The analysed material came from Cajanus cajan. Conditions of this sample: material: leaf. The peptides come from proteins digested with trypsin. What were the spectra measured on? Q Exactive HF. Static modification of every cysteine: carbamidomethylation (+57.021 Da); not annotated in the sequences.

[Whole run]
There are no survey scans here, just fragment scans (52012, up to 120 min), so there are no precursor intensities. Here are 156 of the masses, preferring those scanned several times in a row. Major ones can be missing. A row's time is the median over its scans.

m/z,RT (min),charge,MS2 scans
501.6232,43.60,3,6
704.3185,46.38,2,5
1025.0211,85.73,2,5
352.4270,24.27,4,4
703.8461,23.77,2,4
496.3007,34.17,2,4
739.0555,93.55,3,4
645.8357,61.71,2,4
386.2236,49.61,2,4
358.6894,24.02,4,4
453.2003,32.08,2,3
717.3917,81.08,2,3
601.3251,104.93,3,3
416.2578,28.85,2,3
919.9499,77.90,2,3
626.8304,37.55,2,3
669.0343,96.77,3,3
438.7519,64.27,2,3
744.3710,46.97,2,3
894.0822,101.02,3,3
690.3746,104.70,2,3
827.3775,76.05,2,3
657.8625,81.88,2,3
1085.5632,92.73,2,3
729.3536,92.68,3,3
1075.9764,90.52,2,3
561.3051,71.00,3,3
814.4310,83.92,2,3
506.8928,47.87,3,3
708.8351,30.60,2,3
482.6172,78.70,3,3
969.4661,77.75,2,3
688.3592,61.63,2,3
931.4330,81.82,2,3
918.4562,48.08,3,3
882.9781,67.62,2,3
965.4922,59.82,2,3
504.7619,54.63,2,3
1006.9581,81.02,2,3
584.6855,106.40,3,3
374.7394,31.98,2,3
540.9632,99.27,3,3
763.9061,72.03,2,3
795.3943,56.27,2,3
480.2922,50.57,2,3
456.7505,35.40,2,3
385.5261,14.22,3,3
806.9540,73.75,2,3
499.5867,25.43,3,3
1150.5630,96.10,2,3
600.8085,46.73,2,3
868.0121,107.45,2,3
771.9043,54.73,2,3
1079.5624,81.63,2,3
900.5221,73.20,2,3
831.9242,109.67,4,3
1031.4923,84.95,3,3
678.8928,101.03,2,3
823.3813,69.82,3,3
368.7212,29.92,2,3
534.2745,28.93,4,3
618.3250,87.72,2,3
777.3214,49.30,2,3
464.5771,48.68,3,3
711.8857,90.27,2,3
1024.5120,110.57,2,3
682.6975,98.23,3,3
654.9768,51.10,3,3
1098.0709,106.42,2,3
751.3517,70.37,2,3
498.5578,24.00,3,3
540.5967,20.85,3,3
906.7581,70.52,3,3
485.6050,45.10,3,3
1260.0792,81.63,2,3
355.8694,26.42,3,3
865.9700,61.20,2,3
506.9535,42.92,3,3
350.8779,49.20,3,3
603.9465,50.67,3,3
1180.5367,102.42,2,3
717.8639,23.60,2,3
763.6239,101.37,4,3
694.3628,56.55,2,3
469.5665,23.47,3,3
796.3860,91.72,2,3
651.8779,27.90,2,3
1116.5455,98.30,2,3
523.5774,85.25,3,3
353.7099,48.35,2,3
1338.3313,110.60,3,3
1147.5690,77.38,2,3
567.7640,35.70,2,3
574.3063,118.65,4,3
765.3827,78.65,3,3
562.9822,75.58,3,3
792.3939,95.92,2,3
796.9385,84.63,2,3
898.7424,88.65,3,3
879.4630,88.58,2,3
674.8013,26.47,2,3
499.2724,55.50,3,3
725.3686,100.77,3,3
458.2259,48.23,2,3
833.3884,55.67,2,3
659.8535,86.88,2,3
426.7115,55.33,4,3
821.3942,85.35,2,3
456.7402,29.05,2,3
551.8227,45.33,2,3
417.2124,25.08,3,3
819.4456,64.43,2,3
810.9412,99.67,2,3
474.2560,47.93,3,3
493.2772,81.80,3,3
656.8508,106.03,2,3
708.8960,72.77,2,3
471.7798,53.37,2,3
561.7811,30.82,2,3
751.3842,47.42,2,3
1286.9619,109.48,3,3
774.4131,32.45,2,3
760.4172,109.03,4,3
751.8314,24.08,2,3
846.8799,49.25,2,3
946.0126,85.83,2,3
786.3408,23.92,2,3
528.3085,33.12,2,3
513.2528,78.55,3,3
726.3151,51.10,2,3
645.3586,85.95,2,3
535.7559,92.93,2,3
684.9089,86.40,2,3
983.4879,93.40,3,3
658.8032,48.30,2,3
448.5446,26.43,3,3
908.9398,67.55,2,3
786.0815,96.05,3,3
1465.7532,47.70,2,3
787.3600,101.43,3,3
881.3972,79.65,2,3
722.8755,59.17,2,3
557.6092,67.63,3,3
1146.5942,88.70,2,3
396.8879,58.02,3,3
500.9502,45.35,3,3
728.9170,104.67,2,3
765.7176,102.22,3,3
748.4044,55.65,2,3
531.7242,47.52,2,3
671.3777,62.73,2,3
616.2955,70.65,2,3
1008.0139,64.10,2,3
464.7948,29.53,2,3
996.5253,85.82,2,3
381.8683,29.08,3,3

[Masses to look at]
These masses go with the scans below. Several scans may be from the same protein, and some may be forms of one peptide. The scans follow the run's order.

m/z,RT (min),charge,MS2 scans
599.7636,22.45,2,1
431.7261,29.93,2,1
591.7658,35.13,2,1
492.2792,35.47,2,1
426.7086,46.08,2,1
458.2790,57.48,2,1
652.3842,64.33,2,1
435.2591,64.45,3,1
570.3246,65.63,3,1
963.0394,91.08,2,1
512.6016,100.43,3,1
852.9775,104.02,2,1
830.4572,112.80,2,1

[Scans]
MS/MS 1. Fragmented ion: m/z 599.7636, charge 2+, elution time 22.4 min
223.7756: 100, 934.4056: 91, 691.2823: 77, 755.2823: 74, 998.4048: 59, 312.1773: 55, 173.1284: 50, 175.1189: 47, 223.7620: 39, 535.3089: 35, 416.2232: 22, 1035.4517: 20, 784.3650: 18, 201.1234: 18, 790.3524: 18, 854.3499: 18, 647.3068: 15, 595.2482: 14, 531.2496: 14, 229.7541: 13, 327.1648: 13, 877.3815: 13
Marked peaks: 175.1189 is y1+ +R, 595.2482 is y5+, 755.2823 is y6+ +C, 854.3499 is y7+ +V, 998.4048 is y9+ +GS, 201.1234 is b2+ +VT, 416.2232 is y4-CH4SO+, 531.2496 is y5-CH4SO+, 691.2823 is y6-CH4SO+, 790.3524 is y7-CH4SO+, 877.3815 is y8-CH4SO+, 934.4056 is y9-CH4SO+, 1035.4517 is y10-CH4SO+, 327.1648 is b4-H2O+, 173.1284 is a2+
Candidate sequences:
- VTGSVCDM[Oxidation]ASR [99%]
Source protein: Tropinone reductase isogeny At1g07440 family (KK1_041695, A0A151R3N1)

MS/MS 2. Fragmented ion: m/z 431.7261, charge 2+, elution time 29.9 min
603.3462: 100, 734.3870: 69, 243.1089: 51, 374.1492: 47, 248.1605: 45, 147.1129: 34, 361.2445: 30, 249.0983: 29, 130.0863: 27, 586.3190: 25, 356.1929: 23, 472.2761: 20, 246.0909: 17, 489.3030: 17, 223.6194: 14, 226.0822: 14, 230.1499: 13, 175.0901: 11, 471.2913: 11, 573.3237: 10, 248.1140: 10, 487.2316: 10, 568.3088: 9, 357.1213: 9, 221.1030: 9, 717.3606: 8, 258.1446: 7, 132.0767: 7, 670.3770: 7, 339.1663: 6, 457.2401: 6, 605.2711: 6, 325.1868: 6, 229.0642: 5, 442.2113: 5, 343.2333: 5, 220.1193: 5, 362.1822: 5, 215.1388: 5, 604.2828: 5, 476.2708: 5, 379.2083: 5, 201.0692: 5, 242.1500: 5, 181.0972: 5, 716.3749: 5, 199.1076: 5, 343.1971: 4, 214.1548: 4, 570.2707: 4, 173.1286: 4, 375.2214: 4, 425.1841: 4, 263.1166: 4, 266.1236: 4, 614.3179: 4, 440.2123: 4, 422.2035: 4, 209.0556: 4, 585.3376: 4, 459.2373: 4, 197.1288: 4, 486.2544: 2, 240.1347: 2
Marked peaks: 147.1129 is y1+ +K, 248.1605 is y2+ +T, 361.2445 is y3+ +L, 489.3030 is y4+ +Q, 603.3462 is y5+ +N, 734.3870 is y6+ +M, 374.1492 is b4+, 130.0863 is y1-NH3+, 230.1499 is y2-H2O+, 343.2333 is y3-H2O+, 471.2913 is y4-H2O+, 472.2761 is y4-NH3+, 585.3376 is y5-H2O+, 586.3190 is y5-NH3+, 716.3749 is y6-H2O+, 717.3606 is y6-NH3+, 357.1213 is b4-NH3+, 197.1288 is int LT-H2O, 214.1548 is int QL-CO, 215.1388 is int LT, 242.1500 is int QL, 243.1089 is int NQ, 246.0909 is int MN, 325.1868 is int QLT-H2O, 343.1971 is int QLT, 356.1929 is int NQL, 457.2401 is int NQLT, 487.2316 is int MNQL
Candidate sequences:
- GAMNQLTK [99%]
Source protein: Tropinone reductase isogeny At1g07440 family (KK1_041695, A0A151R3N1)

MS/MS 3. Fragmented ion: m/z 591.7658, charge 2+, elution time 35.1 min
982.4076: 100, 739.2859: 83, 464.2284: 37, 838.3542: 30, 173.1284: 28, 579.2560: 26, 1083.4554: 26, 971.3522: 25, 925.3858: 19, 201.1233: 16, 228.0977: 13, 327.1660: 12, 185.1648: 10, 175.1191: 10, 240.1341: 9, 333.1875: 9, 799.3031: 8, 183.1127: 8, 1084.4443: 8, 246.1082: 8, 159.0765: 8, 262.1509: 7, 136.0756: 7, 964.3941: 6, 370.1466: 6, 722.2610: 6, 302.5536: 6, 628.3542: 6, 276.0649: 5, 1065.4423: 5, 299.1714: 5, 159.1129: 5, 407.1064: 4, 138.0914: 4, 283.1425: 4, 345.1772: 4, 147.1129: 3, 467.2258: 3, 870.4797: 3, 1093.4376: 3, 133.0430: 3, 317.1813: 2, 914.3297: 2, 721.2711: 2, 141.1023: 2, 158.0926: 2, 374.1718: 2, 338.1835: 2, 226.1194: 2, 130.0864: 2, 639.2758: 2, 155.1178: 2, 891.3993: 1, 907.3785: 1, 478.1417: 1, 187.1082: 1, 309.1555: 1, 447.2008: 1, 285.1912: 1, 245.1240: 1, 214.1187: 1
Compared with scan 1, this peptide measures about 16.00 Da lighter. Recurring here: that scan's b2+ and y1+. Shifted by that mass: scan 1's y5+ to 579.2560, y6+ to 739.2859, y7+ to 838.3542, y9+ to 982.4076.
Marked peaks: 175.1191 is y1+ +R, 262.1509 is y2+ +S, 333.1875 is y3+ +A, 464.2284 is y4+ +M, 579.2560 is y5+ +D, 739.2859 is y6+ +C, 370.1466 is y6++, 838.3542 is y7+ +V, 925.3858 is y8+ +S, 982.4076 is y9+ +G, 1083.4554 is y10+ +T, 201.1233 is b2+ +VT, 345.1772 is b4+ +GS, 158.0926 is y1-NH3+, 245.1240 is y2-NH3+, 447.2008 is y4-NH3+, 721.2711 is y6-H2O+, 722.2610 is y6-NH3+, 907.3785 is y8-H2O+, 964.3941 is y9-H2O+, 1065.4423 is y10-H2O+, 183.1127 is b2-H2O+, 240.1341 is b3-H2O+, 327.1660 is b4-H2O+, 173.1284 is a2+, 317.1813 is a4+, 159.0765 is int TG, 159.1129 is int SV-CO, 187.1082 is int SV, 228.0977 is int TGS-H2O, 246.1082 is int TGS, 276.0649 is int CD, 407.1064 is int CDM, 478.1417 is int CDMA, 133.0430 is imm(C(cam))
Candidate sequences:
- VTGSVCDMASR [99%]
Source protein: Tropinone reductase isogeny At1g07440 family (KK1_041695, A0A151R3N1)

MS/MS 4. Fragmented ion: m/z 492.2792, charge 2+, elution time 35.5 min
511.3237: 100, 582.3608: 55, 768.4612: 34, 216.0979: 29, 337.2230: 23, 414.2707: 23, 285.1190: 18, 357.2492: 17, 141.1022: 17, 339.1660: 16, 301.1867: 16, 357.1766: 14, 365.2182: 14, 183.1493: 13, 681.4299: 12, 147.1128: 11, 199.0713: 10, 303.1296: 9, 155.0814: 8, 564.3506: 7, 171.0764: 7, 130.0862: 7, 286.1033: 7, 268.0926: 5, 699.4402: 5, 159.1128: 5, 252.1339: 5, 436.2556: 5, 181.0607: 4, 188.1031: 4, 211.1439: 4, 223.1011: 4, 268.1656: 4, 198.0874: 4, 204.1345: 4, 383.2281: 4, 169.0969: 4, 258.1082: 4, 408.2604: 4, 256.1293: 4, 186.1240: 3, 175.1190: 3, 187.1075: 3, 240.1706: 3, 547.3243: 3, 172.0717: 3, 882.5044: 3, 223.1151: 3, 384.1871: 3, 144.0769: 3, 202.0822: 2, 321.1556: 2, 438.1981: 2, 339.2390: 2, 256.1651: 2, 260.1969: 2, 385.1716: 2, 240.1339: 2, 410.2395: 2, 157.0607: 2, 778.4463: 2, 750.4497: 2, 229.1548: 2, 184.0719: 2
Marked peaks: 147.1128 is y1+ +K, 260.1969 is y2+ +I, 357.2492 is y3+ +P, 414.2707 is y4+ +G, 511.3237 is y5+ +P, 256.1651 is y5++, 582.3608 is y6+ +A, 681.4299 is y7+ +V, 768.4612 is y8+ +S, 882.5044 is y9+ +N, 216.0979 is b2+ +TN, 303.1296 is b3+ +S, 130.0862 is y1-NH3+, 339.2390 is y3-H2O+, 750.4497 is y8-H2O+, 198.0874 is b2-H2O+, 199.0713 is b2-NH3+, 285.1190 is b3-H2O+, 286.1033 is b3-NH3+, 384.1871 is b4-H2O+, 385.1716 is b4-NH3+, 188.1031 is a2+, 141.1022 is int AP-CO, 155.0814 is int PG, 159.1128 is int SV-CO, 169.0969 is int AP, 183.1493 is int PI-CO, 184.0719 is int NS-H2O, 187.1075 is int SV, 202.0822 is int NS, 211.1439 is int PI, 252.1339 is int PGP, 268.1656 is int VAP, 365.2182 is int PGPI
Candidate sequences:
- TNSVAPGPIK [99%]
Source protein: Tropinone reductase isogeny At1g07440 family (KK1_041695, A0A151R3N1)

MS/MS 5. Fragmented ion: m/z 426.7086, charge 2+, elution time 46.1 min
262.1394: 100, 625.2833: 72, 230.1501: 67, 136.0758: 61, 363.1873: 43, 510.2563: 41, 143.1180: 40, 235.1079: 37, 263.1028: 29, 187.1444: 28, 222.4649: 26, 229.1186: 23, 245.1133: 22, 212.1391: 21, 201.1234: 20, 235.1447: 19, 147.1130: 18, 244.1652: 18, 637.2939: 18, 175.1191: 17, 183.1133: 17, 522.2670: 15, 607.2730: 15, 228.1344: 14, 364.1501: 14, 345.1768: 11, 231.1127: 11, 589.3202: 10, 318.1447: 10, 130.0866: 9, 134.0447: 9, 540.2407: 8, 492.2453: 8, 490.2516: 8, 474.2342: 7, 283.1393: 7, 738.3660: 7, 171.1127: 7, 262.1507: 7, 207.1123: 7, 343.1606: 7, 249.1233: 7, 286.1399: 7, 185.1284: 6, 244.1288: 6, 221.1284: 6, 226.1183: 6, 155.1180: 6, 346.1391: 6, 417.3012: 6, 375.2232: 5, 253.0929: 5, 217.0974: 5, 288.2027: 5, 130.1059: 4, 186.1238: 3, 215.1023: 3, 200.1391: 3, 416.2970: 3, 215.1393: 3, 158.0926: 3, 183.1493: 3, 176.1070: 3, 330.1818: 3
Marked peaks: 147.1130 is y1+ +K, 510.2563 is y4+ +EAY, 625.2833 is y5+ +D, 738.3660 is y6+ +L, 228.1344 is b2+ +NL, 343.1606 is b3+ +D, 130.0866 is y1-NH3+, 492.2453 is y4-H2O+, 607.2730 is y5-H2O+, 200.1391 is a2+, 346.1391 is int EAY-H2O, 364.1501 is int EAY, 136.0758 is imm(Y)
Candidate sequences:
- NLDEAYK [40%]
- another sequence or form [60%]
Source protein: non-specific serine/threonine protein kinase (KK1_002158, A0A151SMF2), if the peptide is right

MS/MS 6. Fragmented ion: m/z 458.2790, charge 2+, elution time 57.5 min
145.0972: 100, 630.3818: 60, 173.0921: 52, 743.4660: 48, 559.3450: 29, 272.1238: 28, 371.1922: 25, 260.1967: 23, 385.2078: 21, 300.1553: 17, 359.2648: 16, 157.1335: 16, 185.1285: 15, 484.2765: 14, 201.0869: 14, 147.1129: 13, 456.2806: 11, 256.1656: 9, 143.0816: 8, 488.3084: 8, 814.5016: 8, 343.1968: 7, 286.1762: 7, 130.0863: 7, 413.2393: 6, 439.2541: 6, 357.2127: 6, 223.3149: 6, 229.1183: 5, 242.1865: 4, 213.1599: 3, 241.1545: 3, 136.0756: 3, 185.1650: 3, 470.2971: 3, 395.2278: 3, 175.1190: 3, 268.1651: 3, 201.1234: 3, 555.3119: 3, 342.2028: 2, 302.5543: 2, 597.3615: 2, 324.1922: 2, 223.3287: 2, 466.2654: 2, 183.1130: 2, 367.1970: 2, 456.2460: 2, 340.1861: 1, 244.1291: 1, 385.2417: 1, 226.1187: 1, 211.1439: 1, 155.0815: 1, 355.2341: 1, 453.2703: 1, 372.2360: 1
Marked peaks: 147.1129 is y1+ +K, 260.1967 is y2+ +L, 359.2648 is y3+ +V, 488.3084 is y4+ +E, 559.3450 is y5+ +A, 630.3818 is y6+ +A, 743.4660 is y7+ +L, 372.2360 is y7++, 814.5016 is y8+ +A, 173.0921 is b2+ +TA, 286.1762 is b3+ +L, 357.2127 is b4+ +A, 130.0863 is y1-NH3+, 242.1865 is y2-H2O+, 470.2971 is y4-H2O+, 155.0815 is b2-H2O+, 268.1651 is b3-H2O+, 145.0972 is a2+, 143.0816 is int AA, 157.1335 is int AL-CO, 185.1285 is int AL, 185.1650 is int VL-CO, 201.0869 is int AE, 201.1234 is int EV-CO, 213.1599 is int VL, 229.1183 is int EV, 256.1656 is int ALA, 272.1238 is int AAE, 300.1553 is int AEV, 324.1922 is int EVL-H2O, 342.2028 is int EVL, 371.1922 is int AAEV, 385.2078 is int LAAE, 413.2393 is int AEVL
Candidate sequences:
- TALAAEVLK [99%]
Source protein: Tropinone reductase isogeny At1g07440 family (KK1_041695, A0A151R3N1)

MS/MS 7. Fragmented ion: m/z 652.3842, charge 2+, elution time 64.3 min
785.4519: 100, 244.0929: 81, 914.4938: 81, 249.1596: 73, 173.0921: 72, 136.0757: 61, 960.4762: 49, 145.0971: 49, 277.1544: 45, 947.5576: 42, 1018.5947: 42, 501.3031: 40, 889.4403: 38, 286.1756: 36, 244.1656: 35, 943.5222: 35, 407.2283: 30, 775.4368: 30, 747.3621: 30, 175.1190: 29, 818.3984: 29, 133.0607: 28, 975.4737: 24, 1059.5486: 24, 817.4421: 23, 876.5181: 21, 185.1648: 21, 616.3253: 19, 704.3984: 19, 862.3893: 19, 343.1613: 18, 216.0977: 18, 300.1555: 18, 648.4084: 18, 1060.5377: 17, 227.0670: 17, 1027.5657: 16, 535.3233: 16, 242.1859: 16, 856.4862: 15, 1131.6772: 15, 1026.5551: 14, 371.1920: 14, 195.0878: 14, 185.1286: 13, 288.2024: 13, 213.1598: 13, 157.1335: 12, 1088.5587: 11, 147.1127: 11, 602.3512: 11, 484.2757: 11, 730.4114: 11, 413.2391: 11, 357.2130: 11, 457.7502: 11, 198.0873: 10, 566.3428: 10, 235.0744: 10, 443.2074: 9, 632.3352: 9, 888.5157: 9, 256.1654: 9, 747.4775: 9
Compared with scan 6, the neutral mass is about 388.21 Da heavier. The peaks in common include scan 6's b2+, b3+, b4+ and y1+. Shifted by that mass: that scan's y2+ to 648.4084 (y5+ here), y3+ to 747.4775 (y6+ here), y4+ to 876.5181 (y7+ here), y5+ to 947.5576 (y8+ here), y6+ to 1018.5947 (y9+ here).
Marked peaks: 147.1127 is y1+ +K, 244.1656 is y2+ +P, 407.2283 is y3+ +Y, 535.3233 is y4+ +K, 648.4084 is y5+ +L, 747.4775 is y6+ +V, 876.5181 is y7+ +E, 947.5576 is y8+ +A, 1018.5947 is y9+ +A, 1131.6772 is y10+ +L, 566.3428 is y10++, 173.0921 is b2+ +TA, 286.1756 is b3+ +L, 357.2130 is b4+ +A, 145.0971 is a2+, 256.1654 is int ALA, 300.1555 is int AEV, 371.1920 is int AAEV, 413.2391 is int AEVL, 136.0757 is imm(Y)
Candidate sequences:
- TALAAEVLKYPK [99%]
Source protein: Tropinone reductase isogeny At1g07440 family (KK1_041695, A0A151R3N1)

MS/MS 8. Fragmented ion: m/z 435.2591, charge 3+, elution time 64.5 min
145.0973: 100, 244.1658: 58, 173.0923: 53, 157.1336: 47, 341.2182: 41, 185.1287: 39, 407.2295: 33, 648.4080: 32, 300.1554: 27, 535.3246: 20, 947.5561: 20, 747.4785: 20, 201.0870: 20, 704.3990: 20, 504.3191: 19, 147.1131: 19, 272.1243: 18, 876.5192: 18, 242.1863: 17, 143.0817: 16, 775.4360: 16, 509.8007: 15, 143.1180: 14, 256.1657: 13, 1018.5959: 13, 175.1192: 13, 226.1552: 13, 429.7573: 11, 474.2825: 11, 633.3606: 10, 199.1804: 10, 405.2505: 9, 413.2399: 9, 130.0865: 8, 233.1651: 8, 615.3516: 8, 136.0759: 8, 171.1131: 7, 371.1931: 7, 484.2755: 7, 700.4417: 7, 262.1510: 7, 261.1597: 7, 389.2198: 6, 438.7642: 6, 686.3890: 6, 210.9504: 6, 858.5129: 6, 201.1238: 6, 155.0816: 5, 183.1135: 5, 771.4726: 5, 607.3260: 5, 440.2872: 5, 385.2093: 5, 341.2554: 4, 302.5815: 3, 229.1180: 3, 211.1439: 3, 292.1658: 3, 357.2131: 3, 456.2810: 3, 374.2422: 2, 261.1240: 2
Same neutral mass as scan 7, in a different charge state and at about the same time. Recurring here: that scan's y2+, y3+, y4+, y5+, y6+, y7+, y8+ and y9+.
Marked peaks: 147.1131 is y1+ +K, 244.1658 is y2+ +P, 407.2295 is y3+ +Y, 535.3246 is y4+ +K, 648.4080 is y5+ +L, 747.4785 is y6+ +V, 374.2422 is y6++, 876.5192 is y7+ +E, 438.7642 is y7++, 947.5561 is y8+ +A, 474.2825 is y8++, 1018.5959 is y9+ +A, 509.8007 is y9++, 173.0923 is b2+ +TA, 357.2131 is b4+ +LA, 130.0865 is y1-NH3+, 226.1552 is y2-H2O+, 389.2198 is y3-H2O+, 858.5129 is y7-H2O+, 429.7573 is y7-H2O++, 155.0816 is b2-H2O+, 145.0973 is a2+, 143.0817 is int AA, 157.1336 is int AL-CO, 185.1287 is int AL, 201.0870 is int AE, 201.1238 is int EV-CO, 229.1180 is int EV, 242.1863 is int LK, 256.1657 is int ALA, 261.1240 is int YP, 272.1243 is int AAE, 292.1658 is int KY, 300.1554 is int AEV, 341.2554 is int VLK, 371.1931 is int AAEV, 385.2093 is int LAAE, 405.2505 is int LKY, 413.2399 is int AEVL, 504.3191 is int VLKY, 136.0759 is imm(Y)
Candidate sequences:
- TALAAEVLKYPK [99%]
Source protein: Tropinone reductase isogeny At1g07440 family (KK1_041695, A0A151R3N1)

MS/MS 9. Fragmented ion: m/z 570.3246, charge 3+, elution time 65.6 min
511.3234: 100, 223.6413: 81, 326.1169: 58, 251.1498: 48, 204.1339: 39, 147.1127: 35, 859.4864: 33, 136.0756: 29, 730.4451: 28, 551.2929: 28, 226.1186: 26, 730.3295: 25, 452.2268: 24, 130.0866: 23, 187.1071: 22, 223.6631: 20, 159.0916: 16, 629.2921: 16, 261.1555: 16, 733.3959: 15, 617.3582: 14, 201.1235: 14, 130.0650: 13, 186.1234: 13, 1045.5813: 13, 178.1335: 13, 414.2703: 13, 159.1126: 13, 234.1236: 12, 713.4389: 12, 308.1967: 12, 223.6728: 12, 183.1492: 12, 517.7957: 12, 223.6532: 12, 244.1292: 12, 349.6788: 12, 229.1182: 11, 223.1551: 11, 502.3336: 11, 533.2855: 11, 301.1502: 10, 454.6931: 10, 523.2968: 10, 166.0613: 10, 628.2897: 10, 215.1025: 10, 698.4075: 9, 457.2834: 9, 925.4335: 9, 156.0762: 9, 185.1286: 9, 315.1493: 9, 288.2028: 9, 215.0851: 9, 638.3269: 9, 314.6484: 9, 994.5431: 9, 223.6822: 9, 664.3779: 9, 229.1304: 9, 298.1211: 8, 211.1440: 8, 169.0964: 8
Marked peaks: 147.1127 is y1+ +K, 261.1555 is y2+ +N, 502.3336 is y4+ +KL, 617.3582 is y5+ +D, 730.4451 is y6+ +L, 859.4864 is y7+ +E, 1045.5813 is y9+ +SV, 523.2968 is y9++, 251.1498 is b2+ +LH, 452.2268 is b4+ +NS, 551.2929 is b5+ +V, 664.3779 is b6+ +L, 130.0866 is y1-NH3+, 244.1292 is y2-NH3+, 533.2855 is b5-H2O+, 733.3959 is b7-H2O+, 223.1551 is a2+, 301.1502 is int NSV
Candidate sequences:
- LHNSVLSVELDKLNK [99%]
Source protein: GDSL esterase/lipase 1 (KK1_011322, A0A151TYB6)

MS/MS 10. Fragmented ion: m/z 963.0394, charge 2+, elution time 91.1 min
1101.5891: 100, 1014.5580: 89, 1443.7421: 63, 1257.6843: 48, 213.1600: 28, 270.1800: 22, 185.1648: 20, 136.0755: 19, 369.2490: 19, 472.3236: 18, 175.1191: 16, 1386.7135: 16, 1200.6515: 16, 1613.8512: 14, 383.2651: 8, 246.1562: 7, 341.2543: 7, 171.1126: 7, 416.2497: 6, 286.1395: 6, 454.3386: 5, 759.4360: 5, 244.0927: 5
Marked peaks: 175.1191 is y1+ +R, 246.1562 is y2+ +A, 472.3236 is y4+ +LI, 759.4360 is y7+ +ATD, 1014.5580 is y10+ +PSA, 1101.5891 is y11+ +S, 1200.6515 is y12+ +V, 1257.6843 is y13+ +G, 1386.7135 is y14+ +E, 1443.7421 is y15+ +G, 1613.8512 is y17+ +GI, 213.1600 is b2+ +VL, 369.2490 is b4+ +VG, 185.1648 is a2+, 341.2543 is a4+, 171.1126 is int GI, 244.0927 is int GEG, 270.1800 is int LVG, 286.1395 is int EGV, 383.2651 is int LVGI
Candidate sequences:
- VLVGIGEGVSPSAATDLIAR [99%]
Source protein: Major facilitator superfamily (MFS) profile domain-containing protein (KK1_003591, A0A151SRF0)

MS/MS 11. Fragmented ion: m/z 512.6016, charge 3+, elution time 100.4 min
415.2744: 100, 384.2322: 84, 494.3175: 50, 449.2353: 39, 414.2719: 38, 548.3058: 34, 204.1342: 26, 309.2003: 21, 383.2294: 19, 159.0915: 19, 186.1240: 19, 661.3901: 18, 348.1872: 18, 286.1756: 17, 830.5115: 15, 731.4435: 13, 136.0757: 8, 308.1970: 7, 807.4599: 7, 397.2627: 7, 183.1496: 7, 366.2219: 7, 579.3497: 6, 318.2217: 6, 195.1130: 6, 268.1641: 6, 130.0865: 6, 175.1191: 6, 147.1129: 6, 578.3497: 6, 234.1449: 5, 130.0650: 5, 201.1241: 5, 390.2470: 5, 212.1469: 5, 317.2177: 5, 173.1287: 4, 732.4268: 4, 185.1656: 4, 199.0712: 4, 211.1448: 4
Marked peaks: 147.1129 is y1+ +K, 234.1449 is y2+ +S, 348.1872 is y4+ +GG, 449.2353 is y5+ +T, 548.3058 is y6+ +V, 661.3901 is y7+ +L, 732.4268 is y8+ +A, 130.0865 is y1-NH3+, 268.1641 is int TAL-H2O, 286.1756 is int TAL, 159.0915 is imm(W)
Candidate sequences:
- WSLQGMTALVTGGSK [99%]
Source protein: Tropinone reductase isogeny At1g07440 family (KK1_041695, A0A151R3N1)

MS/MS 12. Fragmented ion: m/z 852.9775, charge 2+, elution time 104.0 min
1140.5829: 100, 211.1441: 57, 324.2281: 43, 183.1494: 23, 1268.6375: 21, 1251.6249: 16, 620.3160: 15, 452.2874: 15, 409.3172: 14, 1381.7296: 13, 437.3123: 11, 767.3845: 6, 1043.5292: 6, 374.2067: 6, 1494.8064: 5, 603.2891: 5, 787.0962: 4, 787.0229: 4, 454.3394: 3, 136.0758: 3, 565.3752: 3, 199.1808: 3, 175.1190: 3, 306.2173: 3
Marked peaks: 175.1190 is y1+ +R, 620.3160 is y5+, 767.3845 is y6+ +F, 1043.5292 is y8+ +YL, 1140.5829 is y9+ +P, 1268.6375 is y10+ +Q, 1381.7296 is y11+ +I, 1494.8064 is y12+ +L, 211.1441 is b2+ +LP, 324.2281 is b3+ +L, 437.3123 is b4+ +I, 565.3752 is b5+ +Q, 603.2891 is y5-NH3+, 1251.6249 is y10-NH3+, 306.2173 is b3-H2O+, 183.1494 is a2+, 409.3172 is a4+, 374.2067 is int PYL, 452.2874 is int PLIQ, 136.0758 is imm(Y)
Candidate sequences:
- LPLIQPYLFPGYQR [99%]
Source protein: GDSL esterase/lipase 1 (KK1_011322, A0A151TYB6)

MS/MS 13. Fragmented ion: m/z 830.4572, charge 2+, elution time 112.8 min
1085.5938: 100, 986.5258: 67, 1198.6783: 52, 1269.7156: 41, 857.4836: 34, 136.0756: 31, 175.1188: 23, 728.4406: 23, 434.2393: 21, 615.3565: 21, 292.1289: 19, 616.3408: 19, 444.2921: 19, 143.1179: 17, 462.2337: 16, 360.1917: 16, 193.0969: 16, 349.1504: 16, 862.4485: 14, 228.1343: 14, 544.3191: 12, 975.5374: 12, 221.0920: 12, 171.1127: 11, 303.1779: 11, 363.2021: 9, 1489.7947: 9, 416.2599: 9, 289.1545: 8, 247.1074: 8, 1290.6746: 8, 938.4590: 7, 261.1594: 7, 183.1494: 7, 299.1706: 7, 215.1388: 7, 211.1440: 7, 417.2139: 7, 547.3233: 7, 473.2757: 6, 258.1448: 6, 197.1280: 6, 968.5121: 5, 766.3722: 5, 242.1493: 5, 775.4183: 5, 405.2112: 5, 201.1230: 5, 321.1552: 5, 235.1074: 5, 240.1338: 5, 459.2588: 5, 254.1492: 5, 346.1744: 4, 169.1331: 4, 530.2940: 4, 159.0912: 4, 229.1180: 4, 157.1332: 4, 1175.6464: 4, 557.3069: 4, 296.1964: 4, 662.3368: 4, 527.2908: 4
Marked peaks: 175.1188 is y1+ +R, 303.1779 is y3+ +GA, 416.2599 is y4+ +L, 544.3191 is y5+ +Q, 615.3565 is y6+ +A, 728.4406 is y7+ +L, 857.4836 is y8+ +E, 986.5258 is y9+ +E, 1085.5938 is y10+ +V, 1198.6783 is y11+ +I, 1269.7156 is y12+ +A, 1489.7947 is y14+ +GY, 171.1127 is b2+ +GI, 228.1343 is b3+ +G, 462.2337 is b5+ +YA, 527.2908 is y5-NH3+, 968.5121 is y9-H2O+, 557.3069 is b6-H2O+, 143.1179 is a2+, 434.2393 is a5+, 193.0969 is int GY-CO, 201.1230 is int VE-CO, 221.0920 is int GY, 229.1180 is int VE, 235.1074 is int YA, 242.1493 is int QL, 292.1289 is int GYA, 299.1706 is int QLG, 405.2112 is int IGYA, 136.0756 is imm(Y)
Candidate sequences:
- GIGYAIVEELAQLGAR [99%]
Source protein: Tropinone reductase isogeny At1g07440 family (KK1_041695, A0A151R3N1)

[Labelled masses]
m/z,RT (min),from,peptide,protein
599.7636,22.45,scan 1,VTGSVCDM[Oxidation]ASR,Tropinone reductase isogeny At1g07440 family (A0A151R3N1)
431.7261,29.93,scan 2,GAMNQLTK,Tropinone reductase isogeny At1g07440 family (A0A151R3N1)
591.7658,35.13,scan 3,VTGSVCDMASR,Tropinone reductase isogeny At1g07440 family (A0A151R3N1)
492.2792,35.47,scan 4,TNSVAPGPIK,Tropinone reductase isogeny At1g07440 family (A0A151R3N1)
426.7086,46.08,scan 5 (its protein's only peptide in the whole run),NLDEAYK (only a guess),"non-specific serine/threonine protein kinase (A0A151SMF2), if the peptide is right (rests on one peptide)"
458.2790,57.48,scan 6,TALAAEVLK,Tropinone reductase isogeny At1g07440 family (A0A151R3N1)
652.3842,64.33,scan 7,TALAAEVLKYPK,Tropinone reductase isogeny At1g07440 family (A0A151R3N1)
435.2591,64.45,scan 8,TALAAEVLKYPK,Tropinone reductase isogeny At1g07440 family (A0A151R3N1)
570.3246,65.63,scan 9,LHNSVLSVELDKLNK,GDSL esterase/lipase 1 (A0A151TYB6)
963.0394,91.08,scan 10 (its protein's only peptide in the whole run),VLVGIGEGVSPSAATDLIAR,Major facilitator superfamily (MFS) profile domain-containing protein (A0A151SRF0) (rests on one peptide)
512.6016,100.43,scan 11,WSLQGMTALVTGGSK,Tropinone reductase isogeny At1g07440 family (A0A151R3N1)
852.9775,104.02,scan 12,LPLIQPYLFPGYQR,GDSL esterase/lipase 1 (A0A151TYB6)
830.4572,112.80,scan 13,GIGYAIVEELAQLGAR,Tropinone reductase isogeny At1g07440 family (A0A151R3N1)

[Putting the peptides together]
- Scans 1, 2, 3, 4, 6, 7, 8, 11 and 13: 7 peptides of Tropinone reductase isogeny At1g07440 family (KK1_041695, A0A151R3N1). These scans cover residues 12-42, 67-77, 171-178 and 191-212 of its 268 residues.
- Scans 9 and 12: 2 peptides of GDSL esterase/lipase 1 (KK1_011322, A0A151TYB6). These scans cover residues 95-108 and 249-263 of its 365 residues.